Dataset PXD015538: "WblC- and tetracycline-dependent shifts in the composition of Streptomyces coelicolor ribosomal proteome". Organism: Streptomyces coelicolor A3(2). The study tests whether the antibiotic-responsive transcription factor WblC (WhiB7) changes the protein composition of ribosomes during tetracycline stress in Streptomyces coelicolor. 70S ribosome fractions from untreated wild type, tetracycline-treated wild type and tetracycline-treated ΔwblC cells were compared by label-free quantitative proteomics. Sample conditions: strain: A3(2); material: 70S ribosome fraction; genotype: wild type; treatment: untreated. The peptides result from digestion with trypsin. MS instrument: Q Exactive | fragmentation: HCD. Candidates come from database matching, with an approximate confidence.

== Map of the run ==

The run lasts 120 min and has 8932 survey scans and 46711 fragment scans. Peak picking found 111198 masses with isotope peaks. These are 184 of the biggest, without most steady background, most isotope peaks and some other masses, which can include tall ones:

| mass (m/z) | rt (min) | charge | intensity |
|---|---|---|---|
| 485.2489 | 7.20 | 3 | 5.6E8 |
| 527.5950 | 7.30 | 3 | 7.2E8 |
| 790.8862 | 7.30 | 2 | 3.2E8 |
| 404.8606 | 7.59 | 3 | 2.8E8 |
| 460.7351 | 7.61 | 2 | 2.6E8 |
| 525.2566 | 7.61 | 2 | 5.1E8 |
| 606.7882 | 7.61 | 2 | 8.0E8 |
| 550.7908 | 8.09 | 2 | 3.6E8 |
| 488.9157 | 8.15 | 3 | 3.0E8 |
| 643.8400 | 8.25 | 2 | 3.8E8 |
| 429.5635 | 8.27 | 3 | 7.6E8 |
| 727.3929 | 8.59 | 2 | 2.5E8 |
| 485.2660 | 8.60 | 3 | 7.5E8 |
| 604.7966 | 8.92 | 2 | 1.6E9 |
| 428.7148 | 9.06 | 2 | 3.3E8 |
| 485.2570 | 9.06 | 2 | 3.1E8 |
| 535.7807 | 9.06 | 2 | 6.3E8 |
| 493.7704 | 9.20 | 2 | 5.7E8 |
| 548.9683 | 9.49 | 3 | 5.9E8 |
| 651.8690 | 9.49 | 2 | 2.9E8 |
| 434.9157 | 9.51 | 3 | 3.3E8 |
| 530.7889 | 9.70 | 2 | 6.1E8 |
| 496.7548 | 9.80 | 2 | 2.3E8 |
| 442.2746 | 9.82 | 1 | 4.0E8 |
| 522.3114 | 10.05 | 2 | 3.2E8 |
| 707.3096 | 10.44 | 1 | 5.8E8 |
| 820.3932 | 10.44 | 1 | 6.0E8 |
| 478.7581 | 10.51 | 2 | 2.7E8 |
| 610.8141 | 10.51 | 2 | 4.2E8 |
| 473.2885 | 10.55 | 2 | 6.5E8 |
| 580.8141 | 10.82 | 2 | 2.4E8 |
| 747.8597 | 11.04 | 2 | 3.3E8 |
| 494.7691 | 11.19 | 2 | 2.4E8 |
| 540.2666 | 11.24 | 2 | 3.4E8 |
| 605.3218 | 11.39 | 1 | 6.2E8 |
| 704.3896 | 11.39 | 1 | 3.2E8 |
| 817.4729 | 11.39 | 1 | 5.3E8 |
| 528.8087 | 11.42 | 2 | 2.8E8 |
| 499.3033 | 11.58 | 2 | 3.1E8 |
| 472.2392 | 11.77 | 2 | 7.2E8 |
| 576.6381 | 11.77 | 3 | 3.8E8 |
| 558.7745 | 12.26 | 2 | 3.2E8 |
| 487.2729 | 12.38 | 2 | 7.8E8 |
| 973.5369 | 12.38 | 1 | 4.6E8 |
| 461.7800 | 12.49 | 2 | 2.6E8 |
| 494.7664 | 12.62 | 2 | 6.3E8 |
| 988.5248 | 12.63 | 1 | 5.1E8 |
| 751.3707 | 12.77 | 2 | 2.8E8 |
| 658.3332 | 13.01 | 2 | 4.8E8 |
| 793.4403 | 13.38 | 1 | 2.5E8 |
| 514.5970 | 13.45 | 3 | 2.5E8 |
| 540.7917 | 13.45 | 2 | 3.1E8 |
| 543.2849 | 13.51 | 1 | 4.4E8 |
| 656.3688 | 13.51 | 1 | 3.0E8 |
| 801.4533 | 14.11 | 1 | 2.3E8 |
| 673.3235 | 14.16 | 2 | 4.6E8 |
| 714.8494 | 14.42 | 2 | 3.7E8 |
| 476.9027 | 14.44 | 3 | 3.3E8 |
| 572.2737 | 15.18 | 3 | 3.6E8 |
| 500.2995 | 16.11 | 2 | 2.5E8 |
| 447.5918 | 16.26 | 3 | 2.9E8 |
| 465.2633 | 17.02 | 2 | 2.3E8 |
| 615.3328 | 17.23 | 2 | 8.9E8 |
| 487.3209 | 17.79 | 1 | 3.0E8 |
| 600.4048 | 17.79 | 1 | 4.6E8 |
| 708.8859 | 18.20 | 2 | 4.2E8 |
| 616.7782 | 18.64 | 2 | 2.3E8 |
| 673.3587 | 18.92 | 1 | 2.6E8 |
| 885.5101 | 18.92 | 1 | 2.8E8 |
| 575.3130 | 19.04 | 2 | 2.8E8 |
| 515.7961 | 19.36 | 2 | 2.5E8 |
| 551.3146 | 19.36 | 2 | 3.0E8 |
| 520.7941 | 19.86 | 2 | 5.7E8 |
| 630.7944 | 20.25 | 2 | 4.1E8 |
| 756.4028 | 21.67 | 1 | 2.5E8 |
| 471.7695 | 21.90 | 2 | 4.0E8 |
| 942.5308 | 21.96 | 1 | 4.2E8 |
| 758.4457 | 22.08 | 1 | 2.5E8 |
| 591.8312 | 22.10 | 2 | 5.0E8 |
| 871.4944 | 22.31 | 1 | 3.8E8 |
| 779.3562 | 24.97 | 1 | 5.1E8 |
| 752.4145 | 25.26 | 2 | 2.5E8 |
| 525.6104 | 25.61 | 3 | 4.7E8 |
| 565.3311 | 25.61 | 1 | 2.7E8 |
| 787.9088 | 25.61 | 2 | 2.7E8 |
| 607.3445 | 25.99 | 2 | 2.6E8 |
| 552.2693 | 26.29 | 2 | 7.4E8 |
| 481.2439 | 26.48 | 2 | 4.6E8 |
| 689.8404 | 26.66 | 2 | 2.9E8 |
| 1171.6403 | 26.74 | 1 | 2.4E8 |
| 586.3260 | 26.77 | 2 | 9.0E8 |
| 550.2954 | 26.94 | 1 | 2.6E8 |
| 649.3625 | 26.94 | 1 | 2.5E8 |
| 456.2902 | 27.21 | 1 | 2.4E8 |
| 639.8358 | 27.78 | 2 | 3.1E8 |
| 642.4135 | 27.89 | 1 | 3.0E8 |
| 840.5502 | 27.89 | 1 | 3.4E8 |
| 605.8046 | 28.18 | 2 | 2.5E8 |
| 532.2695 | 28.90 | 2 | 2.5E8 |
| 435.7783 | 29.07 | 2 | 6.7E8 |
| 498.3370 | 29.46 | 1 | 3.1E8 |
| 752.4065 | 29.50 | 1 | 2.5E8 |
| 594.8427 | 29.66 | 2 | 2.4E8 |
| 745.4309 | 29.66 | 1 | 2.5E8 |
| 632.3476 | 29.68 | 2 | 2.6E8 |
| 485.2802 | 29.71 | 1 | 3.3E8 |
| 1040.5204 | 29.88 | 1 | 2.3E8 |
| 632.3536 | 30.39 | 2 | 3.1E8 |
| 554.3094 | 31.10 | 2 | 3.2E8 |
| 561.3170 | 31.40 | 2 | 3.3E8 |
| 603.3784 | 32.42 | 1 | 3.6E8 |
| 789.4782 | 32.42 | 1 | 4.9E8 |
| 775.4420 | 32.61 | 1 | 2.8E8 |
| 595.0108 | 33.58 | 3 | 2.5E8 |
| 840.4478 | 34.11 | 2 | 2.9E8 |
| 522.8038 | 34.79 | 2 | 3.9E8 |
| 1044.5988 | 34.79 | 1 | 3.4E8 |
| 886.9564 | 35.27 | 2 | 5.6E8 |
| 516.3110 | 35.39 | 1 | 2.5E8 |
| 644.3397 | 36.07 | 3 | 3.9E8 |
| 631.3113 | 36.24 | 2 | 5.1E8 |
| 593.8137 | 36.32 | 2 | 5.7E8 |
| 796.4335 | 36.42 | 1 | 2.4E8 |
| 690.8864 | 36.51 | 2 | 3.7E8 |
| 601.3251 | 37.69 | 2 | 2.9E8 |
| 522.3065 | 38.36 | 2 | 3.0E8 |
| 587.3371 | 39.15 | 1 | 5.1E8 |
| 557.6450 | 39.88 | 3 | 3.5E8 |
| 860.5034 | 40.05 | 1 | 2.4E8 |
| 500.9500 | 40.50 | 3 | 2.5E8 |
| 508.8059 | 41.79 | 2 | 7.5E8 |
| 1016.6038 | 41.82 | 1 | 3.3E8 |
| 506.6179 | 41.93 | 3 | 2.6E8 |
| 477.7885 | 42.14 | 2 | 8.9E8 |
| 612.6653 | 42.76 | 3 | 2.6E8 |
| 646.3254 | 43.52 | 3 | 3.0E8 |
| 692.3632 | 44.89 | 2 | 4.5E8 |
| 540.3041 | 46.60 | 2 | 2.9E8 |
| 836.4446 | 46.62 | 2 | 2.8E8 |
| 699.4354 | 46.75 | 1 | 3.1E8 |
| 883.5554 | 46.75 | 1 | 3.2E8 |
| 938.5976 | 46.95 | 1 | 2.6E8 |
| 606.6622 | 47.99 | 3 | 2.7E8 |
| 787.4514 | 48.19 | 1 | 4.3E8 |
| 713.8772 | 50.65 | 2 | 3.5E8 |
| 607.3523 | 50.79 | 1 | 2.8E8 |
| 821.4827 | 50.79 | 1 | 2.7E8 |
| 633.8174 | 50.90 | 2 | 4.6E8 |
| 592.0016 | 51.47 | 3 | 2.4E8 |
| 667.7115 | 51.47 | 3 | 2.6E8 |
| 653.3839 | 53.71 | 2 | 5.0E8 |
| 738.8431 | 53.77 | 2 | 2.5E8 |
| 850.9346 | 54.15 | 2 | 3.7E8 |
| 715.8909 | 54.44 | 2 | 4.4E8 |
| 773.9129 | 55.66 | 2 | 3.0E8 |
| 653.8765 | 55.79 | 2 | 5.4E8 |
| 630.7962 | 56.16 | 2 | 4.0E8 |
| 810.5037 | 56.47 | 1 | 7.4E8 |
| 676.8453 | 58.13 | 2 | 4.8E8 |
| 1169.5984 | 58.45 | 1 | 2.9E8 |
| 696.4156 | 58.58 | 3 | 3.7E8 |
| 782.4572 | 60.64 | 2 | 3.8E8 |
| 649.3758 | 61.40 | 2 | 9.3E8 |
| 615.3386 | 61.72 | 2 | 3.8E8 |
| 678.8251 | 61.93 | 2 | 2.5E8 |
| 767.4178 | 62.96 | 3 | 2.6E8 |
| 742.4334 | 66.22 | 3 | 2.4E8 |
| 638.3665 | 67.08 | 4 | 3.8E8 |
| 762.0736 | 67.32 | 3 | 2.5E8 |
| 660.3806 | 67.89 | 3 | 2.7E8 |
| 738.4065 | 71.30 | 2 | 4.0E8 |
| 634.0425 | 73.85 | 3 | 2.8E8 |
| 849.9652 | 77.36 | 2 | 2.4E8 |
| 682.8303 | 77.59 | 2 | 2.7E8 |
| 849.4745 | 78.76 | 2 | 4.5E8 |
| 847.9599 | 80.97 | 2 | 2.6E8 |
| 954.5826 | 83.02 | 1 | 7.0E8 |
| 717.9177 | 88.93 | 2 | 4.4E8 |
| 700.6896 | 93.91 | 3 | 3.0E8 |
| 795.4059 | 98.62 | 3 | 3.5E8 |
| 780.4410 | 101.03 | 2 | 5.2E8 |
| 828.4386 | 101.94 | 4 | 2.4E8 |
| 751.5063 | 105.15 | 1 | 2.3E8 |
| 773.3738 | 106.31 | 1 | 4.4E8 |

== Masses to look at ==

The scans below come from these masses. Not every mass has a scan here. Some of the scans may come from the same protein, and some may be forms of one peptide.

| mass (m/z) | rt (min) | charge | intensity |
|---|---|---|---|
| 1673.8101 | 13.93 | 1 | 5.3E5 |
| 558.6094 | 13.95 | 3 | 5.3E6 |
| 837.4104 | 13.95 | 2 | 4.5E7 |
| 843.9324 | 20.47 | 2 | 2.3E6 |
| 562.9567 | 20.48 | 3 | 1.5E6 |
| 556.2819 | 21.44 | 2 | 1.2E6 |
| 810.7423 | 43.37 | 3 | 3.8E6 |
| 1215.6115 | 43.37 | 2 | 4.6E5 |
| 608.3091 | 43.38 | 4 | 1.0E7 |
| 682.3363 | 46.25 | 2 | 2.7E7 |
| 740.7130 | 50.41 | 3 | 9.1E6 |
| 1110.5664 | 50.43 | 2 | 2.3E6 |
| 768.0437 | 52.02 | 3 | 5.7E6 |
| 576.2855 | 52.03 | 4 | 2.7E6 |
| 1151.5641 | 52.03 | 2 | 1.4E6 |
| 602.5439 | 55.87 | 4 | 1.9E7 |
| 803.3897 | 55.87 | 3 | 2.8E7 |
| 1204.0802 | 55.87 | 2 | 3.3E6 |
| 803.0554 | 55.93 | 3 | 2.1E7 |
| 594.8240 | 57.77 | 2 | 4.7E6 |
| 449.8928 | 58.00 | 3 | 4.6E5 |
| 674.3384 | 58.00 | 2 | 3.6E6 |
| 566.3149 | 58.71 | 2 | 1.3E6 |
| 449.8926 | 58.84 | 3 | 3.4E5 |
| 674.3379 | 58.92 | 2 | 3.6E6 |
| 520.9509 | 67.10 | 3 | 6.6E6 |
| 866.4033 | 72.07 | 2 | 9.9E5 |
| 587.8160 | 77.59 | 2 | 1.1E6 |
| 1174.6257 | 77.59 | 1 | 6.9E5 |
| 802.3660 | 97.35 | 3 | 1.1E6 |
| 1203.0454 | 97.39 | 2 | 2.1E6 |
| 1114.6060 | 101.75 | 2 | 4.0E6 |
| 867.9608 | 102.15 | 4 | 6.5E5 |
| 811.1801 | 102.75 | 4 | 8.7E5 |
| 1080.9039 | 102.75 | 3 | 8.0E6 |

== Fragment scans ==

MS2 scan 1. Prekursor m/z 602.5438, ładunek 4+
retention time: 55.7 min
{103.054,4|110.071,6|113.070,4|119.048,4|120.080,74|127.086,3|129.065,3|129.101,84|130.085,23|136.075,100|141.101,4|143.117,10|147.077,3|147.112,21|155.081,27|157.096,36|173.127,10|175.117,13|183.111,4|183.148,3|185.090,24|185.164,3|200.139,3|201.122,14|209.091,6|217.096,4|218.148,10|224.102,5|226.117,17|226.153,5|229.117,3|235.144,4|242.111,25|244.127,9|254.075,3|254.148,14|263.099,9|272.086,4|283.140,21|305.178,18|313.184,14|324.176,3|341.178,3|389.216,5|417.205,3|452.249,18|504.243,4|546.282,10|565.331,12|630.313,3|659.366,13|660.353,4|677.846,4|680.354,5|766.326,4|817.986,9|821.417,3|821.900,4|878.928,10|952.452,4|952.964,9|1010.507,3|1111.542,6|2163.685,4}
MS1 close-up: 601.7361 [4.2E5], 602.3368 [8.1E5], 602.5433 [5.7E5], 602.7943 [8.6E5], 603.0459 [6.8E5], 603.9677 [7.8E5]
Fragment ions:
mz,ion
147.11,y(1) +K
218.15,y(2) +A
305.18,y(3) +S
452.25,y(4) +F
565.33,y(5) +I
680.35,y(6) +D
1010.51,y(9) +SDK
1111.54,y(10) +T
677.85,y(12)++ +DK
821.42,y(15)++ +SSI
878.93,y(16)++ +D
952.45,y(17)++ +F
185.09,b(2) +SP
242.11,b(3) +G
341.18,b(4) +V
504.24,b(5) +Y
766.33,b(7) +FD
129.10,y(1)-H2O
130.09,y(1)-NH3
200.14,y(2)-H2O
201.12,y(2)-NH3
224.10,b(3)-H2O
157.10,a(2)
313.18,a(4)
127.09,PG-CO internal
155.08,PG internal
229.12,ID internal
244.13,DK internal
254.15,PGV internal
263.10,FD internal
120.08,immonium F
136.08,immonium Y
Ranking:
- SPGVYFDSSIDKTSDKDIFSAK, probability 99%

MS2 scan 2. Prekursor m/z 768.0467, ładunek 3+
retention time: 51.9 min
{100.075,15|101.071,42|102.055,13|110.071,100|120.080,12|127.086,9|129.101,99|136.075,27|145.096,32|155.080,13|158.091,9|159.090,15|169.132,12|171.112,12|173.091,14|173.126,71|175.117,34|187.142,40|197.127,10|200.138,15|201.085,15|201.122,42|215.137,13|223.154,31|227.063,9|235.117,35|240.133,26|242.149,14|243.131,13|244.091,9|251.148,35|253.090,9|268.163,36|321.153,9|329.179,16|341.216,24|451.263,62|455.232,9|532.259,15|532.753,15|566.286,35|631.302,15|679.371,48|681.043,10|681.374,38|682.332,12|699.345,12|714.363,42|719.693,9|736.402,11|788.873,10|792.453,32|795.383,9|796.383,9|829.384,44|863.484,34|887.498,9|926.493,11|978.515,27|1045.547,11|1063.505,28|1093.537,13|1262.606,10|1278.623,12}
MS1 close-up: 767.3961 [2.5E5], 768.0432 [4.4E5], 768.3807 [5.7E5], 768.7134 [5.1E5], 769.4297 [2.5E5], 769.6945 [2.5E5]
Fragment ions:
mz,ion
175.12,y(1) +R
451.26,y(3) +IY
566.29,y(4) +D
679.37,y(5) +L
792.45,y(6) +L
863.48,y(7) +A
978.52,y(8) +D
1093.54,y(9) +D
1278.62,y(11) +GQ
173.09,b(2) +AT
795.38,b(7)
158.09,y(1)-NH3
321.15,y(2)-NH3
631.30,y(11)-NH3++
155.08,b(2)-H2O
268.16,b(3)-H2O
1063.51,b(10)-H2O
532.26,b(10)-H2O++
532.75,b(10)-NH3++
145.10,a(2)
101.07,immonium Q
102.06,immonium E
110.07,immonium H
136.08,immonium Y
796.38,b(7) 13C
Ranking:
- ATLEKDHTQGQDDALLDIYR, probability 99%

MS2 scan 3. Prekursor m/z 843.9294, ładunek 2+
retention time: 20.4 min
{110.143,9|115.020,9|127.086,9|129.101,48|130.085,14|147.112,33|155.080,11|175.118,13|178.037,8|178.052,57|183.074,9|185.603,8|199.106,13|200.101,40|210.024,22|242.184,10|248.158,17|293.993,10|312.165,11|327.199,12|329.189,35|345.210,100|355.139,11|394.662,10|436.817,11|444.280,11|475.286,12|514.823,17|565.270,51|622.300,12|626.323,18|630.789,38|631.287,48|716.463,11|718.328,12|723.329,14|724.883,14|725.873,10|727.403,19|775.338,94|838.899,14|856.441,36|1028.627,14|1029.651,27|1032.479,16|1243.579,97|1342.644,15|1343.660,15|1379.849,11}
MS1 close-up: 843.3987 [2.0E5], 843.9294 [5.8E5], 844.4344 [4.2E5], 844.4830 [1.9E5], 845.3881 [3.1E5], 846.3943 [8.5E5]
Fragment ions:
mz,ion
147.11,y(1) +K
248.16,y(2) +T
345.21,y(3) +P
444.28,y(4) +V
727.40,b(7)
856.44,b(8) +E
1243.58,b(12)
622.30,b(12)++
1342.64,b(13) +V
129.10,y(1)-H2O
130.09,y(1)-NH3
327.20,y(3)-H2O
Ranking:
- ARVESALESGQDVPTK, probability 90%

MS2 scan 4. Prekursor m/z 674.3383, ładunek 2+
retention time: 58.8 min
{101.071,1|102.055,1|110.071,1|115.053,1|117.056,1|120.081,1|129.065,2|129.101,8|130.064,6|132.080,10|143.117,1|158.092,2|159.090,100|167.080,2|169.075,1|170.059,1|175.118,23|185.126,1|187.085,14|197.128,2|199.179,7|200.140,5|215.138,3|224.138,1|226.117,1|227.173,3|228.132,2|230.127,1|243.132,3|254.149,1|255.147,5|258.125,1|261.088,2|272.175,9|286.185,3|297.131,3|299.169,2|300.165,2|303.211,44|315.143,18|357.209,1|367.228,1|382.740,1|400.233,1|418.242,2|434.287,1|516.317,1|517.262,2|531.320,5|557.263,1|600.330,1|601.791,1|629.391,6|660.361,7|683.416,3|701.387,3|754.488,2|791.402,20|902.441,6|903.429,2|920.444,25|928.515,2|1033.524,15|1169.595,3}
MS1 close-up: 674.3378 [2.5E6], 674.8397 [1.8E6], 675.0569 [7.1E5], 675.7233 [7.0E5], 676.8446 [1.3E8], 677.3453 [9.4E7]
Fragment ions:
mz,ion
175.12,y(1) +R
303.21,y(2) +K
418.24,y(3) +D
531.32,y(4) +I
660.36,y(5) +E
791.40,y(6) +M
920.44,y(7) +E
1033.52,y(8) +L
517.26,y(8)++
129.07,b(2) +GA
315.14,b(3) +W
557.26,b(5) +LE
158.09,y(1)-NH3
286.19,y(2)-NH3
902.44,y(7)-H2O
601.79,y(9)-NH3++
297.13,b(3)-H2O
101.07,a(2)
215.14,LE-CO internal
243.13,LE internal
261.09,EM internal
357.21,IDK internal
102.06,immonium E
159.09,immonium W
Ranking:
- GAWLEMEIDKR, probability 99%

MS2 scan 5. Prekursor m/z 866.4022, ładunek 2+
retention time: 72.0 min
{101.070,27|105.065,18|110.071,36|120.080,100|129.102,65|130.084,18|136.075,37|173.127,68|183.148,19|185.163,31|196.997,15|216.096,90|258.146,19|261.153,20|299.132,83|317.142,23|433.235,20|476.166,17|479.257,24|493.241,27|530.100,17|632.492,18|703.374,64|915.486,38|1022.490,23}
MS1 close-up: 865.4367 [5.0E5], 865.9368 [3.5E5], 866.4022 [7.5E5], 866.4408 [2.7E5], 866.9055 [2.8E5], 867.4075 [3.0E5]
Fragment ions:
mz,ion
261.15,y(2) +NK
493.24,y(4) +MT
703.37,y(6) +PL
1022.49,y(9) +GDF
216.10,b(2) +SQ
317.14,b(3) +T
129.10,y(1)-H2O
130.08,y(1)-NH3
299.13,b(3)-H2O
101.07,immonium Q
120.08,immonium F
Ranking:
- SQTVFM[Oxidation]GDFPLMTNK, probability 90%

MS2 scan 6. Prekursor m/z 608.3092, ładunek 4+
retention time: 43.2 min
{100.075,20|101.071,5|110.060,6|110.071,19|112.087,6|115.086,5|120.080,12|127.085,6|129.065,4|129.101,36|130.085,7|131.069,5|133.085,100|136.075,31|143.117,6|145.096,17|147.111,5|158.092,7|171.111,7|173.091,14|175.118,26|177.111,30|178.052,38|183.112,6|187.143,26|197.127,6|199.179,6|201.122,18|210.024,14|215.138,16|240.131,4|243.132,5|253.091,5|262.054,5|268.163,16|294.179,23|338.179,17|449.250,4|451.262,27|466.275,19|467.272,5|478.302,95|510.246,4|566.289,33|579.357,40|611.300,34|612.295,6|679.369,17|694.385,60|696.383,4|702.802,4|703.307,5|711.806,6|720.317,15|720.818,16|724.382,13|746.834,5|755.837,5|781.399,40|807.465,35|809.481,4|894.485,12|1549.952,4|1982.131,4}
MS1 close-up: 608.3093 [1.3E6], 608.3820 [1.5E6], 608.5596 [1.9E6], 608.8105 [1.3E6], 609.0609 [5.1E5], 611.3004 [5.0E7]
Relative to scan 2, this peptide measures about 128.09 Da heavier. Shared peaks include scan 2's b(2). Shifted by that mass: scan 2's y(3) to 579.36 (y(4) here), y(4) to 694.39 (y(5) here), y(5) to 807.47 (y(6) here).
Fragment ions:
mz,ion
147.11,y(1) +K
466.28,y(3) +YR
579.36,y(4) +I
694.39,y(5) +D
807.47,y(6) +L
173.09,b(2) +AT
720.32,b(13)++
755.84,b(14)++ +A
129.10,y(1)-H2O
130.09,y(1)-NH3
449.25,y(3)-NH3
268.16,b(3)-H2O
711.81,b(13)-NH3++
746.83,b(14)-H2O++
145.10,a(2)
101.07,immonium Q
110.07,immonium H
112.09,immonium R-NH3
136.08,immonium Y
720.82,b(13)++ 13C
Ranking:
- ATLEKDHTQGQDDALLDIYRK, probability 90%

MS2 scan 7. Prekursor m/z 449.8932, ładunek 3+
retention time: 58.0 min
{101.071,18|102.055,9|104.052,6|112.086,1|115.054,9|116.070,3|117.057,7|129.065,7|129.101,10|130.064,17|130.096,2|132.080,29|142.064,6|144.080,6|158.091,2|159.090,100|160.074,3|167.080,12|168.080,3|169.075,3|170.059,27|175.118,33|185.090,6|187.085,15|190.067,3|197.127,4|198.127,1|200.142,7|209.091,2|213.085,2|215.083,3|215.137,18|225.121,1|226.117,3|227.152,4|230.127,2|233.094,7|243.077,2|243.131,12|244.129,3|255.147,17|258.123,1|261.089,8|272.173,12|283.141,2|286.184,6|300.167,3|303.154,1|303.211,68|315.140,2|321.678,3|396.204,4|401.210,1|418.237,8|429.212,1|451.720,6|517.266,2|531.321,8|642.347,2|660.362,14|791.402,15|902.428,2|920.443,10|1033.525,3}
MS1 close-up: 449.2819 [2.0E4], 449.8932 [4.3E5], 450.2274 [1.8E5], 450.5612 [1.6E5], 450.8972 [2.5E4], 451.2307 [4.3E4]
Same neutral mass as scan 4, at another charge. Shared peaks include that scan's y(2), y(3), y(4), y(5), y(6), y(7), y(8) and y(8)++.
Fragment ions:
mz,ion
175.12,y(1) +R
303.21,y(2) +K
418.24,y(3) +D
531.32,y(4) +I
660.36,y(5) +E
791.40,y(6) +M
396.20,y(6)++
920.44,y(7) +E
1033.53,y(8) +L
517.27,y(8)++
129.07,b(2) +GA
315.14,b(3) +W
158.09,y(1)-NH3
286.18,y(2)-NH3
401.21,y(3)-NH3
642.35,y(5)-H2O
321.68,y(5)-H2O++
902.43,y(7)-H2O
451.72,y(7)-H2O++
101.07,a(2)
215.14,LE-CO internal
225.12,LE-H2O internal
230.13,AW-CO internal
233.09,EM-CO internal
243.08,EM-H2O internal
243.13,LE internal
244.13,DK internal
258.12,AW internal
261.09,EM internal
272.17,WL-CO internal
300.17,WL internal
429.21,WLE internal
102.06,immonium E
104.05,immonium M
112.09,immonium R-NH3
159.09,immonium W
Ranking:
- GAWLEMEIDKR, probability 99%

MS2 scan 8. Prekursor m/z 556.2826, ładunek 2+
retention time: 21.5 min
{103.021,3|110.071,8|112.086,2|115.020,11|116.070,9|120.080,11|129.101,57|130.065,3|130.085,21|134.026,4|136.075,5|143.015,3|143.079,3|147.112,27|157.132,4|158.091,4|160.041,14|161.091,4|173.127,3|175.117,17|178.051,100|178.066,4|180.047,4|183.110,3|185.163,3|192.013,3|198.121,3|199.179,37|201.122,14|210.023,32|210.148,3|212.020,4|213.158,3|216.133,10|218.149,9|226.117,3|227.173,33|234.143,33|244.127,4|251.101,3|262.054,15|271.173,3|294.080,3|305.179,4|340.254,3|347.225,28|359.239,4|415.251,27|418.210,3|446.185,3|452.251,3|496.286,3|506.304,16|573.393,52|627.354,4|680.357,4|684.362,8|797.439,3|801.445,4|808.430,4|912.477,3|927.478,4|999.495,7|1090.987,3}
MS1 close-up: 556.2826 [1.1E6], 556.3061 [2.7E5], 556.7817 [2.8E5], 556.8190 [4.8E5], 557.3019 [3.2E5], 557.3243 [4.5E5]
Compared with scan 1, this peptide measures about 1295.60 Da lighter. Shared peaks include that scan's y(1), y(2), y(3), y(4) and y(6).
Fragment ions:
mz,ion
147.11,y(1) +K
218.15,y(2) +A
305.18,y(3) +S
452.25,y(4) +F
680.36,y(6) +DI
129.10,y(1)-H2O
130.09,y(1)-NH3
201.12,y(2)-NH3
161.09,a(2)
120.08,immonium F
Ranking:
- TSDKDIFSAK, probability 90%

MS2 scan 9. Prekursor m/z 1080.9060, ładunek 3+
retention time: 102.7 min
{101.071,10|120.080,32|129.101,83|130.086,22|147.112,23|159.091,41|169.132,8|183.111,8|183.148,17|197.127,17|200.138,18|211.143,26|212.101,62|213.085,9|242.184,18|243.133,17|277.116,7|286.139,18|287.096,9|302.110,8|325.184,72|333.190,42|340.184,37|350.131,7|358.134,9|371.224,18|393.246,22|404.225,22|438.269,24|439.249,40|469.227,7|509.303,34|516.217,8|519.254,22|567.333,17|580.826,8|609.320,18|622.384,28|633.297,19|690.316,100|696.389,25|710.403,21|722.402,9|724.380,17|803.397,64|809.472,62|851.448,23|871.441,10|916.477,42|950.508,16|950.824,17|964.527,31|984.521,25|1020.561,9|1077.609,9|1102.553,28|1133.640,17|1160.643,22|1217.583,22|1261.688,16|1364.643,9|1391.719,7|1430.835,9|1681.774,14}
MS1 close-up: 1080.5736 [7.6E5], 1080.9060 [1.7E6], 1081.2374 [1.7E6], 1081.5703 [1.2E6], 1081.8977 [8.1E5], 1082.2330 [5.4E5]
Fragment ions:
mz,ion
147.11,y(1) +K
333.19,y(2) +W
404.23,y(3) +A
519.25,y(4) +D
633.30,y(5) +N
690.32,y(6) +G
803.40,y(7) +L
916.48,y(8) +L
1102.55,y(9) +W
1217.58,y(10) +D
1364.64,y(11) +F
1681.77,y(14) +TES
242.18,b(2) +IK
371.22,b(3) +E
710.40,b(6) +PLE
809.47,b(7) +V
1020.56,b(9) +PN
1133.64,b(10) +L
567.33,b(10)++
1430.84,b(13) +LAL
129.10,y(1)-H2O
130.09,y(1)-NH3
169.13,VP-CO internal
183.15,PL-CO internal
197.13,VP internal
211.14,PL internal
212.10,PN internal
243.13,LE internal
287.10,GND internal
302.11,DW internal
325.18,PNL internal
340.18,EPL internal
350.13,SFD internal
358.13,GNDA internal
438.27,PNLL internal
439.25,PLEV internal
469.23,EPLE internal
509.30,PNLLA internal
622.38,PNLLAL internal
101.07,immonium Q
120.08,immonium F
159.09,immonium W
Ranking:
- IKEPLEVPNLLALQTESFDWLLGNDAWK at M+1, probability 90%

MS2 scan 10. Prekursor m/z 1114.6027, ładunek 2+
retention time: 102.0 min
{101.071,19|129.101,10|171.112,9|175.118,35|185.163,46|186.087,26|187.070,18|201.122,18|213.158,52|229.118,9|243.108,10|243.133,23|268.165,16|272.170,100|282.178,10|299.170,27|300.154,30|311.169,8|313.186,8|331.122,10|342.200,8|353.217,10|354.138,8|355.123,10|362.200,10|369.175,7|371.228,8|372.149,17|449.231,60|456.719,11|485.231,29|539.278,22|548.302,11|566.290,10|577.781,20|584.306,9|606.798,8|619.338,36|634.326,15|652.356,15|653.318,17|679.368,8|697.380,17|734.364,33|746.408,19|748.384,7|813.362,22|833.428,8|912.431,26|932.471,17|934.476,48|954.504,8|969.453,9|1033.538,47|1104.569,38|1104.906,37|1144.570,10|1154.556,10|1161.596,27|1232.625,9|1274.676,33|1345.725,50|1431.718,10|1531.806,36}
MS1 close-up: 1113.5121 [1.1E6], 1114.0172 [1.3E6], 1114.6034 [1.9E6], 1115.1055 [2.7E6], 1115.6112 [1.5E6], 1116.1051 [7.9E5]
Fragment ions:
mz,ion
362.20,y(4)
449.23,y(5) +S
548.30,y(6) +V
619.34,y(7) +A
734.36,y(8) +D
833.43,y(9) +V
934.48,y(10) +T
1033.54,y(11) +V
1161.60,y(12) +Q
1274.68,y(13) +L
1345.73,y(14) +A
1531.81,y(16) +SV
213.16,b(2) +VL
584.31,b(6)
697.38,b(7) +I
954.50,b(10) +SVA
129.10,y(1)-H2O
201.12,y(2)-NH3
1144.57,y(12)-NH3
566.29,b(6)-H2O
679.37,b(7)-H2O
185.16,a(2)
171.11,LG internal
186.09,GQ internal
187.07,GE internal
243.11,GQG internal
243.13,EI internal
299.17,LGQ internal
300.15,GEI internal
313.19,ALQ internal
371.23,ISVA internal
372.15,GQGE internal
101.07,immonium Q
Ranking:
- VLGQGEISVALQVTVDAVSGSAK, probability 99%

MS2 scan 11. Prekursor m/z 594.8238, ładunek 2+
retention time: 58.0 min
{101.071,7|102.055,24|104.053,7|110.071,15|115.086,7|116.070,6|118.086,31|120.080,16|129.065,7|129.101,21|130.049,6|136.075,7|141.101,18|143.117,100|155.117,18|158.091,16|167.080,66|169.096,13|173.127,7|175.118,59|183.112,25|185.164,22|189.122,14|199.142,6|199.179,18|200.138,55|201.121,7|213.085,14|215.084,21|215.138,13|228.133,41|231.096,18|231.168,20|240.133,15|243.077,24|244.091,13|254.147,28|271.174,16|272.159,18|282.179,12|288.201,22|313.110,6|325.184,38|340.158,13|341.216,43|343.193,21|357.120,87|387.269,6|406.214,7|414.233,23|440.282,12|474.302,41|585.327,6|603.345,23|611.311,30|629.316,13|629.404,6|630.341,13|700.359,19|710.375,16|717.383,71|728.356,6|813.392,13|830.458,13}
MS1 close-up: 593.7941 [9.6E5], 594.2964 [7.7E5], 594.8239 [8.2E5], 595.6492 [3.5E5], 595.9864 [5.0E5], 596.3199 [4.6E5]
Fragment ions:
mz,ion
118.09,y(1) +V
231.17,y(2) +L
272.16,b(2) +[Carbamidomethyl]-IT
343.19,b(3) +A
414.23,b(4) +A
629.32,b(7) +GGT
254.15,b(2)-H2O
325.18,b(3)-H2O
611.31,b(7)-H2O
710.38,b(8)-H2O
143.12,a(1)
102.06,immonium E
Ranking:
- [Carbamidomethyl]-ITAAGGTVTELV, probability 70%

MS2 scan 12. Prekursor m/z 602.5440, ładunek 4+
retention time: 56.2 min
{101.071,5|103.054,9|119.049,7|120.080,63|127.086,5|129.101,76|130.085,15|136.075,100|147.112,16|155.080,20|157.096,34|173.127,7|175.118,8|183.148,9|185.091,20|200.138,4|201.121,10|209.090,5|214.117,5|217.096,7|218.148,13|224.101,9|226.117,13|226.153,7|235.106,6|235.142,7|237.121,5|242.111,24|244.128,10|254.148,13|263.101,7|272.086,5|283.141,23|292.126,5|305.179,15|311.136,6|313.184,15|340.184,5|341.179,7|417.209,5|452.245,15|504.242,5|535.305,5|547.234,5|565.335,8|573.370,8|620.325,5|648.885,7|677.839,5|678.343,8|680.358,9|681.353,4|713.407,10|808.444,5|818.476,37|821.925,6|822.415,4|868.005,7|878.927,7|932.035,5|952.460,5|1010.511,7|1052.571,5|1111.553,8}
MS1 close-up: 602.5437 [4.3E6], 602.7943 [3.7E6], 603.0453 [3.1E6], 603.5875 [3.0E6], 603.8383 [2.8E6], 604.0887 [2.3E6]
The same precursor as scan 1. The peaks in common include that scan's y(4), y(5), y(6), y(9), y(10), y(12)++, y(16)++ and y(17)++.
Fragment ions:
mz,ion
147.11,y(1) +K
218.15,y(2) +A
305.18,y(3) +S
452.25,y(4) +F
565.34,y(5) +I
680.36,y(6) +D
808.44,y(7) +K
1010.51,y(9) +SD
1111.55,y(10) +T
620.33,y(11)++ +K
677.84,y(12)++ +D
878.93,y(16)++
952.46,y(17)++ +F
185.09,b(2) +SP
242.11,b(3) +G
341.18,b(4) +V
504.24,b(5) +Y
129.10,y(1)-H2O
130.09,y(1)-NH3
200.14,y(2)-H2O
201.12,y(2)-NH3
224.10,b(3)-H2O
157.10,a(2)
214.12,a(3)
313.18,a(4)
127.09,PG-CO internal
155.08,PG internal
217.10,FS-H2O internal
235.11,FS internal
244.13,DK internal
254.15,PGV internal
263.10,FD internal
283.14,YF-CO internal
311.14,YF internal
417.21,PGVY internal
120.08,immonium F
136.08,immonium Y
678.34,y(12)++ 13C
Ranking:
- SPGVYFDSSIDKTSDKDIFSAK, probability 99%

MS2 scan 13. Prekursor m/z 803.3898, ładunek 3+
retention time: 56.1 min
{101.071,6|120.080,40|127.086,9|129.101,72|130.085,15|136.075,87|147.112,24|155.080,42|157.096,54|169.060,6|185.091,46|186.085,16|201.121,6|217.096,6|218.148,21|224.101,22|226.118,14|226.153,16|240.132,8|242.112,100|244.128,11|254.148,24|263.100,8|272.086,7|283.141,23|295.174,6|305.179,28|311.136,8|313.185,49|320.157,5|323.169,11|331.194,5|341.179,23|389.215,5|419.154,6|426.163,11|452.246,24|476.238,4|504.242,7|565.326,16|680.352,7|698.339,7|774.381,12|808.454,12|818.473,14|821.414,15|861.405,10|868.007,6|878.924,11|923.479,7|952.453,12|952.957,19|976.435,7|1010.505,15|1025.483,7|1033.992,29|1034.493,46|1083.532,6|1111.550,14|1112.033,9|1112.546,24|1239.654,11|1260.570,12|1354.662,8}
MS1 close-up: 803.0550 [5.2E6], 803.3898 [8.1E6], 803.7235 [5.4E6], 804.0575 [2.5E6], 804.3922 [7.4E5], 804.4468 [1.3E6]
Fragment ions:
mz,ion
147.11,y(1) +K
218.15,y(2) +A
305.18,y(3) +S
452.25,y(4) +F
565.33,y(5) +I
680.35,y(6) +D
808.45,y(7) +K
923.48,y(8) +D
1010.51,y(9) +S
1111.55,y(10) +T
1239.65,y(11) +K
1354.66,y(12) +D
821.41,y(15)++ +SSI
878.92,y(16)++ +D
952.45,y(17)++ +F
1033.99,y(18)++ +Y
1083.53,y(19)++ +V
1112.03,y(20)++ +G
185.09,b(2) +SP
242.11,b(3) +G
341.18,b(4) +V
504.24,b(5) +Y
129.10,y(1)-H2O
130.09,y(1)-NH3
201.12,y(2)-NH3
1025.48,y(18)-NH3++
224.10,b(3)-H2O
323.17,b(4)-H2O
157.10,a(2)
313.19,a(4)
127.09,PG-CO internal
155.08,PG internal
244.13,DK internal
254.15,PGV internal
263.10,FD internal
283.14,YF-CO internal
311.14,YF internal
320.16,GVY internal
426.16,YFD internal
120.08,immonium F
136.08,immonium Y
952.96,y(17)++ 13C
1034.49,y(18)++ 13C
1112.55,y(10) 13C
Ranking:
- SPGVYFDSSIDKTSDKDIFSAK at M+1, probability 99%

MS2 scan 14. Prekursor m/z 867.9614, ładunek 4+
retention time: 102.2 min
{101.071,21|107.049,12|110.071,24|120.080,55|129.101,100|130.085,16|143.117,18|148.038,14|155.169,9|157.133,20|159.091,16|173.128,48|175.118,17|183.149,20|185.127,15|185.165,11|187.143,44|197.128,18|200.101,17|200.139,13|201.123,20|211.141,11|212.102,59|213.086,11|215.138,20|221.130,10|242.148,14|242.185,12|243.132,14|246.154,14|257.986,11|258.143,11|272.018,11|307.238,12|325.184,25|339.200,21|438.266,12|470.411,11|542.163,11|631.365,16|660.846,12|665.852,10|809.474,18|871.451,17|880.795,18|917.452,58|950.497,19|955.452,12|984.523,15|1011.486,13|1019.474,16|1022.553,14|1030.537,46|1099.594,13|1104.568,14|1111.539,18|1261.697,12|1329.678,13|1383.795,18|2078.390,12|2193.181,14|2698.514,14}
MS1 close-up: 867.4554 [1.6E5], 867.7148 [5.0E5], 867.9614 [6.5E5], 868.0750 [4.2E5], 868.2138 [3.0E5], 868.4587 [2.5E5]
Fragment ions:
mz,ion
175.12,y(1) +R
246.15,y(2) +A
631.37,y(5) +AWK
917.45,y(8) +GND
1030.54,y(9) +L
1329.68,y(23)++
242.19,b(2) +IK
809.47,b(7)
325.18,PNL internal
438.27,PNLL internal
101.07,immonium Q
120.08,immonium F
159.09,immonium W
Ranking:
- IKEPLEVPNLLALQTESFDWLLGNDAWKAR at M+2, probability 35%
- IKEPLEVPNLLALQ[Deamidated]TESFDWLLGNDAWKAR at M+1, probability 25%
The extra dalton could be deamidation or an isotope peak.

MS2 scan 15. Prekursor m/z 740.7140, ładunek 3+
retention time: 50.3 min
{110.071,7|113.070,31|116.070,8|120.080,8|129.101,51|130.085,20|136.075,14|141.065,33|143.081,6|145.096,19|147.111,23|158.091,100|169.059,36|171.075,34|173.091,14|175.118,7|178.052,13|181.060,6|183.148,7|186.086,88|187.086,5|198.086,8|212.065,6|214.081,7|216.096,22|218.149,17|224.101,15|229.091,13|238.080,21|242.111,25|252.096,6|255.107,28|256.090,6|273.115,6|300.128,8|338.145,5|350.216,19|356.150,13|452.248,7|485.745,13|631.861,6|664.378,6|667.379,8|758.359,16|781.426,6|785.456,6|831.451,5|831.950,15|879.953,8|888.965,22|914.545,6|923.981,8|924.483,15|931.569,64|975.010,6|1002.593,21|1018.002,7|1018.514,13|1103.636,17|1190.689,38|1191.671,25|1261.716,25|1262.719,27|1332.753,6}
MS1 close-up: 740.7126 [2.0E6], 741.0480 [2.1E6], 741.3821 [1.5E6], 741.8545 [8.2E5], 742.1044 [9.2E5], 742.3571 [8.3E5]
Fragment ions:
mz,ion
147.11,y(1) +K
218.15,y(2) +A
452.25,y(4) +SF
931.57,y(8)
1002.59,y(9) +A
1103.64,y(10) +T
1190.69,y(11) +S
1261.72,y(12) +A
1332.75,y(13) +A
831.45,y(16)++ +TNN
923.98,y(18)++ +AN
186.09,b(2) +NA
273.12,b(3) +S
129.10,y(1)-H2O
130.09,y(1)-NH3
914.55,y(8)-NH3
879.95,y(17)-NH3++
169.06,b(2)-NH3
255.11,b(3)-H2O
256.09,b(3)-NH3
356.15,b(4)-H2O
158.09,a(2)
143.08,AA internal
145.10,TA-CO internal
173.09,TA internal
198.09,NT-H2O internal
216.10,NT internal
229.09,NN internal
300.13,NNA internal
120.08,immonium F
924.48,y(18)++ 13C
1262.72,y(12) 13C
Ranking:
- NASTANTNNAASTAPLRISFAK, probability 99%

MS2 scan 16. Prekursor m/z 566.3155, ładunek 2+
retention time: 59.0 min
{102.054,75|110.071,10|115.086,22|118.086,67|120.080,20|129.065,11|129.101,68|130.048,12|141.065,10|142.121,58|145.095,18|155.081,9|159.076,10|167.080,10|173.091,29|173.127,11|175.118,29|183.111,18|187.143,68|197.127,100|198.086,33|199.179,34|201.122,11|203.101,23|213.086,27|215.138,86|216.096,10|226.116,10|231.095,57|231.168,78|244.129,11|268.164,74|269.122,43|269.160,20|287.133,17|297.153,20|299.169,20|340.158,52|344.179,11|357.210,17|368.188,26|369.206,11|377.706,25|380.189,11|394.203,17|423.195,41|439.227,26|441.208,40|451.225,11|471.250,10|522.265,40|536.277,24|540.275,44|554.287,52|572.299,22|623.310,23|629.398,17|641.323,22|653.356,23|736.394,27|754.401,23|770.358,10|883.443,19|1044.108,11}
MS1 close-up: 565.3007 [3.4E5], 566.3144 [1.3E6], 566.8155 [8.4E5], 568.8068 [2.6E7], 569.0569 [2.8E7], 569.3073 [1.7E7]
Fragment ions:
mz,ion
118.09,y(1) +V
231.17,y(2) +L
215.14,b(2) +IT
357.21,b(4) +AA
471.25,b(6) +GG
572.30,b(7) +T
197.13,b(2)-H2O
268.16,b(3)-H2O
554.29,b(7)-H2O
653.36,b(8)-H2O
754.40,b(9)-H2O
883.44,b(10)-H2O
187.14,a(2)
198.09,GGT-H2O internal
216.10,GGT internal
226.12,TAA-H2O internal
244.13,TAA internal
287.13,AGGT internal
344.18,TEL internal
102.05,immonium E
Ranking:
- ITAAGGTVTELV, probability 99%

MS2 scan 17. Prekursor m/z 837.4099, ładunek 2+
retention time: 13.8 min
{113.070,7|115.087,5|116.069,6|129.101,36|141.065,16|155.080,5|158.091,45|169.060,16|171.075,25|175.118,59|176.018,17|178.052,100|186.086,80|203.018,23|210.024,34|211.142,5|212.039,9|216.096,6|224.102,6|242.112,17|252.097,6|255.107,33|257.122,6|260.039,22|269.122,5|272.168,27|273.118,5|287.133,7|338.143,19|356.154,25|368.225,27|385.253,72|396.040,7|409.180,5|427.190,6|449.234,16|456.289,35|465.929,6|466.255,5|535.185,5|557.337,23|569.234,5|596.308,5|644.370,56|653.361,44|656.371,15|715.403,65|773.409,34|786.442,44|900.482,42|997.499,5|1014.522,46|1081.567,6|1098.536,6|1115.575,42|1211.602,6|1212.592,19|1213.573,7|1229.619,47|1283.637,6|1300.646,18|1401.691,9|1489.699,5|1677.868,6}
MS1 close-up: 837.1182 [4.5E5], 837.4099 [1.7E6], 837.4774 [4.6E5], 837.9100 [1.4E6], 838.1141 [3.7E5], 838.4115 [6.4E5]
Relative to scan 15, this peptide measures about 546.31 Da lighter. The peaks in common include that scan's b(2) and b(3). Shifted by that mass: scan 15's y(8) to 385.25 (y(3) here), y(9) to 456.29 (y(4) here), y(11) to 644.37 (y(6) here), y(12) to 715.40 (y(7) here), y(13) to 786.44 (y(8) here).
Fragment ions:
mz,ion
175.12,y(1) +R
385.25,y(3) +PL
456.29,y(4) +A
557.34,y(5) +T
644.37,y(6) +S
715.40,y(7) +A
786.44,y(8) +A
900.48,y(9) +N
1014.52,y(10) +N
1115.58,y(11) +T
1229.62,y(12) +N
1300.65,y(13) +A
1401.69,y(14) +T
186.09,b(2) +NA
273.12,b(3) +S
368.23,y(3)-NH3
997.50,y(10)-NH3
1098.54,y(11)-NH3
1211.60,y(12)-H2O
1212.59,y(12)-NH3
1283.64,y(13)-NH3
169.06,b(2)-NH3
255.11,b(3)-H2O
356.15,b(4)-H2O
427.19,b(5)-H2O
158.09,a(2)
211.14,PL internal
216.10,NT internal
257.12,NAA internal
269.12,TAN-H2O internal
287.13,TAN internal
Ranking:
- NASTANTNNAASTAPLR, probability 99%

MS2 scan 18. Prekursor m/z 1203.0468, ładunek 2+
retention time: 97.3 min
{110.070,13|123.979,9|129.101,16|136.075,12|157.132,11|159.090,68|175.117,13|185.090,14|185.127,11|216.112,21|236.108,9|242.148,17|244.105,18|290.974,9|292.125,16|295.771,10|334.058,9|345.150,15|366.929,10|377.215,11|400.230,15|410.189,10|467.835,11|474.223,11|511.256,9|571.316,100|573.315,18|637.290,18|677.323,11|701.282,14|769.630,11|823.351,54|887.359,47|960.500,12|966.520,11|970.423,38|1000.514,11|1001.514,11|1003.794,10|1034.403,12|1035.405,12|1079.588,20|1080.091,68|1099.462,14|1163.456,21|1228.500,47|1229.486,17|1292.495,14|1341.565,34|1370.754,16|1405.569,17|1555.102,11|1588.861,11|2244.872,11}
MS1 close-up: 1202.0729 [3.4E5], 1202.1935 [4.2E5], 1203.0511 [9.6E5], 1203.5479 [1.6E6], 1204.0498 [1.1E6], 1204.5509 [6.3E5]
Fragment ions:
mz,ion
175.12,y(1) +R
701.28,y(5)
887.36,y(7) +GE
1034.40,y(8) +F
1163.46,y(9) +E
1292.50,y(10) +E
1405.57,y(11) +L
185.13,b(2) +AL
242.15,b(3) +G
1000.51,b(9)
474.22,y(4)-CH4SO
637.29,y(5)-CH4SO
823.35,y(7)-CH4SO
970.42,y(8)-CH4SO
1099.46,y(9)-CH4SO
1228.50,y(10)-CH4SO
511.26,b(5)-H2O
157.13,a(2)
345.15,GWT internal
136.08,immonium Y
159.09,immonium W
1001.51,b(9) 13C
1035.41,y(8) 13C
Ranking:
- ALGWTTEQILEEFGEYESM[Oxidation]R, probability 90%

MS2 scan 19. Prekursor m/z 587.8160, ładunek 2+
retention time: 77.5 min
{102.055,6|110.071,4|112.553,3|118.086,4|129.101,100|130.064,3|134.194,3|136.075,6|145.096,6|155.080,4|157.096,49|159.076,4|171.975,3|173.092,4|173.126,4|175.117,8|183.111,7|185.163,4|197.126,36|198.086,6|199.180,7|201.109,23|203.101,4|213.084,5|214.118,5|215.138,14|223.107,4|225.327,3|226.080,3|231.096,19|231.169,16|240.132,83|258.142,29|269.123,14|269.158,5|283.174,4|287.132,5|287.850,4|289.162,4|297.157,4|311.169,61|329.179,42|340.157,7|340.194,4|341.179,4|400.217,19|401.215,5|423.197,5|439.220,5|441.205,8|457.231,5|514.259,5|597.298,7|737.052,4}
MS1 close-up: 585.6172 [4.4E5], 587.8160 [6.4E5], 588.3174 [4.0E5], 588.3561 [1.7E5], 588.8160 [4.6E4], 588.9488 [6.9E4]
Relative to scan 16, this peptide measures about 43.00 Da heavier. Shared peaks include scan 16's y(1) and y(2). Shifted by that mass: scan 16's b(2) to 258.14, b(4) to 400.22, b(6) to 514.26.
Fragment ions:
mz,ion
118.09,y(1) +V
231.17,y(2) +L
157.10,b(1) +[Carbamyl]-I
258.14,b(2) +T
329.18,b(3) +A
400.22,b(4) +A
514.26,b(6) +GG
240.13,b(2)-H2O
311.17,b(3)-H2O
597.30,b(7)-H2O
129.10,a(1)
145.10,TA-CO internal
155.08,TA-H2O internal
159.08,GT internal
173.09,TA internal
203.10,TE-CO internal
213.08,TE-H2O internal
231.10,TE internal
287.13,AGGT internal
102.06,immonium E
Ranking:
- [Carbamyl]-ITAAGGTVTELV, probability 90%

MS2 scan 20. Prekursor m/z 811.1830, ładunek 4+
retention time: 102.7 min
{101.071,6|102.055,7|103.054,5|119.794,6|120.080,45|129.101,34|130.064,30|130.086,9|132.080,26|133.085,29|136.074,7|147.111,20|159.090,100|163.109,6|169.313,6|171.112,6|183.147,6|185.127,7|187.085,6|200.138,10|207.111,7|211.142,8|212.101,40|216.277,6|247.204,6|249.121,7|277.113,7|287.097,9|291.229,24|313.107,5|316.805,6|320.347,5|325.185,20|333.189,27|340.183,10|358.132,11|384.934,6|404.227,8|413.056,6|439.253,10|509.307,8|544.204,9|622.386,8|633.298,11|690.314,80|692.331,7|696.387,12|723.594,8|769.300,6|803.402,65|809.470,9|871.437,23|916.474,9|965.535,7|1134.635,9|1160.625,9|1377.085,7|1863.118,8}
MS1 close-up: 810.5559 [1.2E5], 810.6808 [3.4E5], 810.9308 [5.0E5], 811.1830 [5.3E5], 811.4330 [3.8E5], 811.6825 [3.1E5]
Fragment ions:
mz,ion
147.11,y(1) +K
333.19,y(2) +W
404.23,y(3) +A
633.30,y(5) +ND
690.31,y(6) +G
803.40,y(7) +L
916.47,y(8) +L
809.47,b(7)
129.10,y(1)-H2O
130.09,y(1)-NH3
171.11,LG internal
183.15,PL-CO internal
185.13,LA internal
211.14,PL internal
212.10,PN internal
287.10,GND internal
325.19,PNL internal
340.18,EPL internal
358.13,GNDA internal
439.25,PLEV internal
509.31,PNLLA internal
622.39,PNLLAL internal
101.07,immonium Q
102.06,immonium E
120.08,immonium F
159.09,immonium W
Ranking:
- IKEPLEVPNLLALQTESFDWLLGNDAWK at M+2, probability 60%
- IKEPLEVPN[Deamidated]LLALQTESFDWLLGNDAWK at M+1, probability 25%
The extra dalton could be deamidation or an isotope peak.

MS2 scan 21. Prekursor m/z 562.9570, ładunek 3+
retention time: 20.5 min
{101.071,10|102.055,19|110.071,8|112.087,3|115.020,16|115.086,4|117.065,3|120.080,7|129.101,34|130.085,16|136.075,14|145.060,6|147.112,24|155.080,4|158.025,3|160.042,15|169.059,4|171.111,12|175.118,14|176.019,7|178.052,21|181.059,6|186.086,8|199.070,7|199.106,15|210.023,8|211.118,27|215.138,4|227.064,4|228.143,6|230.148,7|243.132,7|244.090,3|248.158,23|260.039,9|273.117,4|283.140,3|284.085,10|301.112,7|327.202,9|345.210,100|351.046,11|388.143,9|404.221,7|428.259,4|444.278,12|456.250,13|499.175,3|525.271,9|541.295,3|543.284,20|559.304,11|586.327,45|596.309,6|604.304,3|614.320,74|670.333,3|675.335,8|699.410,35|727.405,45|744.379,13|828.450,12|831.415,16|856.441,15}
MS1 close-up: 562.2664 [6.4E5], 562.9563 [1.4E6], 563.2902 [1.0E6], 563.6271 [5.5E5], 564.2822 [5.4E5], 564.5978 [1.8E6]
The same neutral mass as scan 3, at another charge and at about the same time. Recurring here: scan 3's b(7), b(8), y(1), y(2), y(3) and y(4).
Fragment ions:
mz,ion
147.11,y(1) +K
248.16,y(2) +T
345.21,y(3) +P
444.28,y(4) +V
559.30,y(5) +D
744.38,y(7) +GQ
831.42,y(8) +S
228.14,b(2) +AR
456.25,b(4) +VE
543.28,b(5) +S
614.32,b(6) +A
727.41,b(7) +L
856.44,b(8) +E
129.10,y(1)-H2O
130.09,y(1)-NH3
230.15,y(2)-H2O
327.20,y(3)-H2O
541.30,y(5)-H2O
670.33,y(6)-NH3
211.12,b(2)-NH3
525.27,b(5)-H2O
596.31,b(6)-H2O
428.26,a(4)
586.33,a(6)
699.41,a(7)
828.45,a(8)
117.07,SG-CO internal
145.06,SG internal
171.11,PT-CO internal
186.09,GQ internal
199.11,PT internal
215.14,LE-CO internal
243.13,LE internal
244.09,QD internal
273.12,SGQ internal
301.11,GQD internal
388.14,SGQD internal
101.07,immonium Q
102.06,immonium E
112.09,immonium R-NH3
Ranking:
- ARVESALESGQDVPTK, probability 99%

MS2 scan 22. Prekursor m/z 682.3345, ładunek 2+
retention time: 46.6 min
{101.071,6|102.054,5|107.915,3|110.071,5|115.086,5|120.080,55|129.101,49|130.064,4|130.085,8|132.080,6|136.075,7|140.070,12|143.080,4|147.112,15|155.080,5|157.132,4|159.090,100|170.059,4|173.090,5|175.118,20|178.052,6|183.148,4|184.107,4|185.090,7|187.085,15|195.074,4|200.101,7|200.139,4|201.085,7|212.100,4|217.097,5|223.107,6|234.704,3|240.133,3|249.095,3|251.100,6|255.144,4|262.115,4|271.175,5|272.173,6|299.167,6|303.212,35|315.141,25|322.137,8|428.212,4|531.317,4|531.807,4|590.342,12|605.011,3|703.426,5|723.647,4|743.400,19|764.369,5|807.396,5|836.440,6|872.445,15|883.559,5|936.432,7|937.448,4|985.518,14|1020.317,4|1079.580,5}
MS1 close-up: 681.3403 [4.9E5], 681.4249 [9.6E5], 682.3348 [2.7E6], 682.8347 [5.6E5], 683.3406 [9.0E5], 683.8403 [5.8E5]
Compared with scan 4, the neutral mass is about 15.99 Da heavier. The peaks in common include that scan's b(3), y(1), y(2) and y(4). Moved by the same mass: that scan's y(6) to 807.40, y(7) to 936.43.
Fragment ions:
mz,ion
175.12,y(1) +R
303.21,y(2) +K
531.32,y(4) +ID
807.40,y(6) +M[Oxidation]E
936.43,y(7) +E
315.14,b(3) +GAW
743.40,y(6)-CH4SO
985.52,y(8)-CH4SO
101.07,a(2)
102.05,immonium E
159.09,immonium W
Ranking:
- GAWLEM[Oxidation]EIDKR, probability 99%

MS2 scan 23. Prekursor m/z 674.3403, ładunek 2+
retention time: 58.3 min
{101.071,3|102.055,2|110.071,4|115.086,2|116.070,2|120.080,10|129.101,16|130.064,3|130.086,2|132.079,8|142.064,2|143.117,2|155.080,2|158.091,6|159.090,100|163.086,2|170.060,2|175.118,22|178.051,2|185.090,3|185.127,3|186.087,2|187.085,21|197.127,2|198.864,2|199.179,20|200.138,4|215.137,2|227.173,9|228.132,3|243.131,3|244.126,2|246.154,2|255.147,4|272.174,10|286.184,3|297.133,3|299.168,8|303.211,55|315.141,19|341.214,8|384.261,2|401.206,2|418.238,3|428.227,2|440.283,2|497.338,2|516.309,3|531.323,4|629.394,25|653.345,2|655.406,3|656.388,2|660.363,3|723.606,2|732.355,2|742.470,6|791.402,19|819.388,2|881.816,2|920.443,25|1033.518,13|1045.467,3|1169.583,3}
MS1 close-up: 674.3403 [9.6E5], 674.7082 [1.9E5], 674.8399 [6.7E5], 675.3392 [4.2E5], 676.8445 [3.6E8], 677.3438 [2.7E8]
The same precursor as scan 4. Recurring here: that scan's y(1), y(2), y(3), y(4), y(5), y(6), y(7) and y(8).
Fragment ions:
mz,ion
175.12,y(1) +R
303.21,y(2) +K
418.24,y(3) +D
531.32,y(4) +I
660.36,y(5) +E
791.40,y(6) +M
920.44,y(7) +E
1033.52,y(8) +L
315.14,b(3) +GAW
428.23,b(4) +L
1045.47,b(9)
158.09,y(1)-NH3
286.18,y(2)-NH3
401.21,y(3)-NH3
297.13,b(3)-H2O
101.07,a(2)
215.14,LE-CO internal
243.13,LE internal
244.13,DK internal
102.06,immonium E
159.09,immonium W
Ranking:
- GAWLEMEIDKR, probability 90%

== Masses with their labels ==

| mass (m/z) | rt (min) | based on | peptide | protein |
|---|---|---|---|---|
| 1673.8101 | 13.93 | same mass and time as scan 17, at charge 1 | NASTANTNNAASTAPLR | rpoB |
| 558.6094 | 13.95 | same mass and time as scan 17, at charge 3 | NASTANTNNAASTAPLR | rpoB |
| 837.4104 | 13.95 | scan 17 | NASTANTNNAASTAPLR | rpoB |
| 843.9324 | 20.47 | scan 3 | ARVESALESGQDVPTK | rpoB |
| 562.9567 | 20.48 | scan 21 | ARVESALESGQDVPTK | rpoB |
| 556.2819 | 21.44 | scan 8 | TSDKDIFSAK | rpoB |
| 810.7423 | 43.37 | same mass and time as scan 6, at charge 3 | ATLEKDHTQGQDDALLDIYRK | rpoB |
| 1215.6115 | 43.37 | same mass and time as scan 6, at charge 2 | ATLEKDHTQGQDDALLDIYRK | rpoB |
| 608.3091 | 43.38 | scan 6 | ATLEKDHTQGQDDALLDIYRK | rpoB |
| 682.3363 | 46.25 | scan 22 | GAWLEM[Oxidation]EIDKR | rpoB |
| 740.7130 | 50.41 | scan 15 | NASTANTNNAASTAPLRISFAK | rpoB |
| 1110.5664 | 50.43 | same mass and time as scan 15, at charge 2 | NASTANTNNAASTAPLRISFAK | rpoB |
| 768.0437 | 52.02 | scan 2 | ATLEKDHTQGQDDALLDIYR | rpoB |
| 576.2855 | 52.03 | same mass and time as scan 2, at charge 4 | ATLEKDHTQGQDDALLDIYR | rpoB |
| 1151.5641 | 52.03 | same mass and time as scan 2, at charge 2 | ATLEKDHTQGQDDALLDIYR | rpoB |
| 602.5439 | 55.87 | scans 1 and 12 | SPGVYFDSSIDKTSDKDIFSAK | rpoB |
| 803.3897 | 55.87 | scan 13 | SPGVYFDSSIDKTSDKDIFSAK at M+1 | rpoB |
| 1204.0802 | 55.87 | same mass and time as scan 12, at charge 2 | SPGVYFDSSIDKTSDKDIFSAK | rpoB |
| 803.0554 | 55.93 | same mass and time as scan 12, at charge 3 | SPGVYFDSSIDKTSDKDIFSAK | rpoB |
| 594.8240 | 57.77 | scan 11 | [Carbamidomethyl]-ITAAGGTVTELV (uncertain) | rplO, if the peptide is right |
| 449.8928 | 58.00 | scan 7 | GAWLEMEIDKR | rpoB |
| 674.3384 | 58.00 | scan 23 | GAWLEMEIDKR | rpoB |
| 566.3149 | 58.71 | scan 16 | ITAAGGTVTELV | rplO |
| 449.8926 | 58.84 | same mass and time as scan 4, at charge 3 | GAWLEMEIDKR | rpoB |
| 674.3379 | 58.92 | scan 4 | GAWLEMEIDKR | rpoB |
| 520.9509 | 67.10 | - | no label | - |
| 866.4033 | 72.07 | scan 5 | SQTVFM[Oxidation]GDFPLMTNK | rpoB |
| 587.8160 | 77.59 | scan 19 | [Carbamyl]-ITAAGGTVTELV | rplO |
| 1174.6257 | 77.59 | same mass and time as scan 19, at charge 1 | [Carbamyl]-ITAAGGTVTELV | rplO |
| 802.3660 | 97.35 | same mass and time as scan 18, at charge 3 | ALGWTTEQILEEFGEYESM[Oxidation]R | rpoB |
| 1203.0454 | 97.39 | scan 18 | ALGWTTEQILEEFGEYESM[Oxidation]R | rpoB |
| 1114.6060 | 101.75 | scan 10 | VLGQGEISVALQVTVDAVSGSAK | rplO |
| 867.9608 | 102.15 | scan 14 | IKEPLEVPNLLALQTESFDWLLGNDAWKAR at M+2 (only a guess) | rpoB, if the peptide is right |
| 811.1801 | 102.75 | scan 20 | IKEPLEVPNLLALQTESFDWLLGNDAWK at M+2 (uncertain) | rpoB |
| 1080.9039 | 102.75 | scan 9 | IKEPLEVPNLLALQTESFDWLLGNDAWK at M+1 | rpoB |

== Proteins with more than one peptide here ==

- Scans 1, 2, 3, 4, 5, 6, 7, 8, 9, 12, 13, 15, 17, 18, 20, 21, 22 and 23: 11 peptides of DNA-directed RNA polymerase subunit beta (rpoB, Q9L0L0). These scans cover residues 6-71, 137-151, 170-191, 197-207 and 228-268 of its 1161 residues. Scan 14 may belong here too.
- Scans 10, 16 and 19: 2 peptides of Large ribosomal subunit protein uL15 (rplO, P46787). These scans cover residues 115-137 and 140-151 of its 151 residues. Scan 11 may belong here too.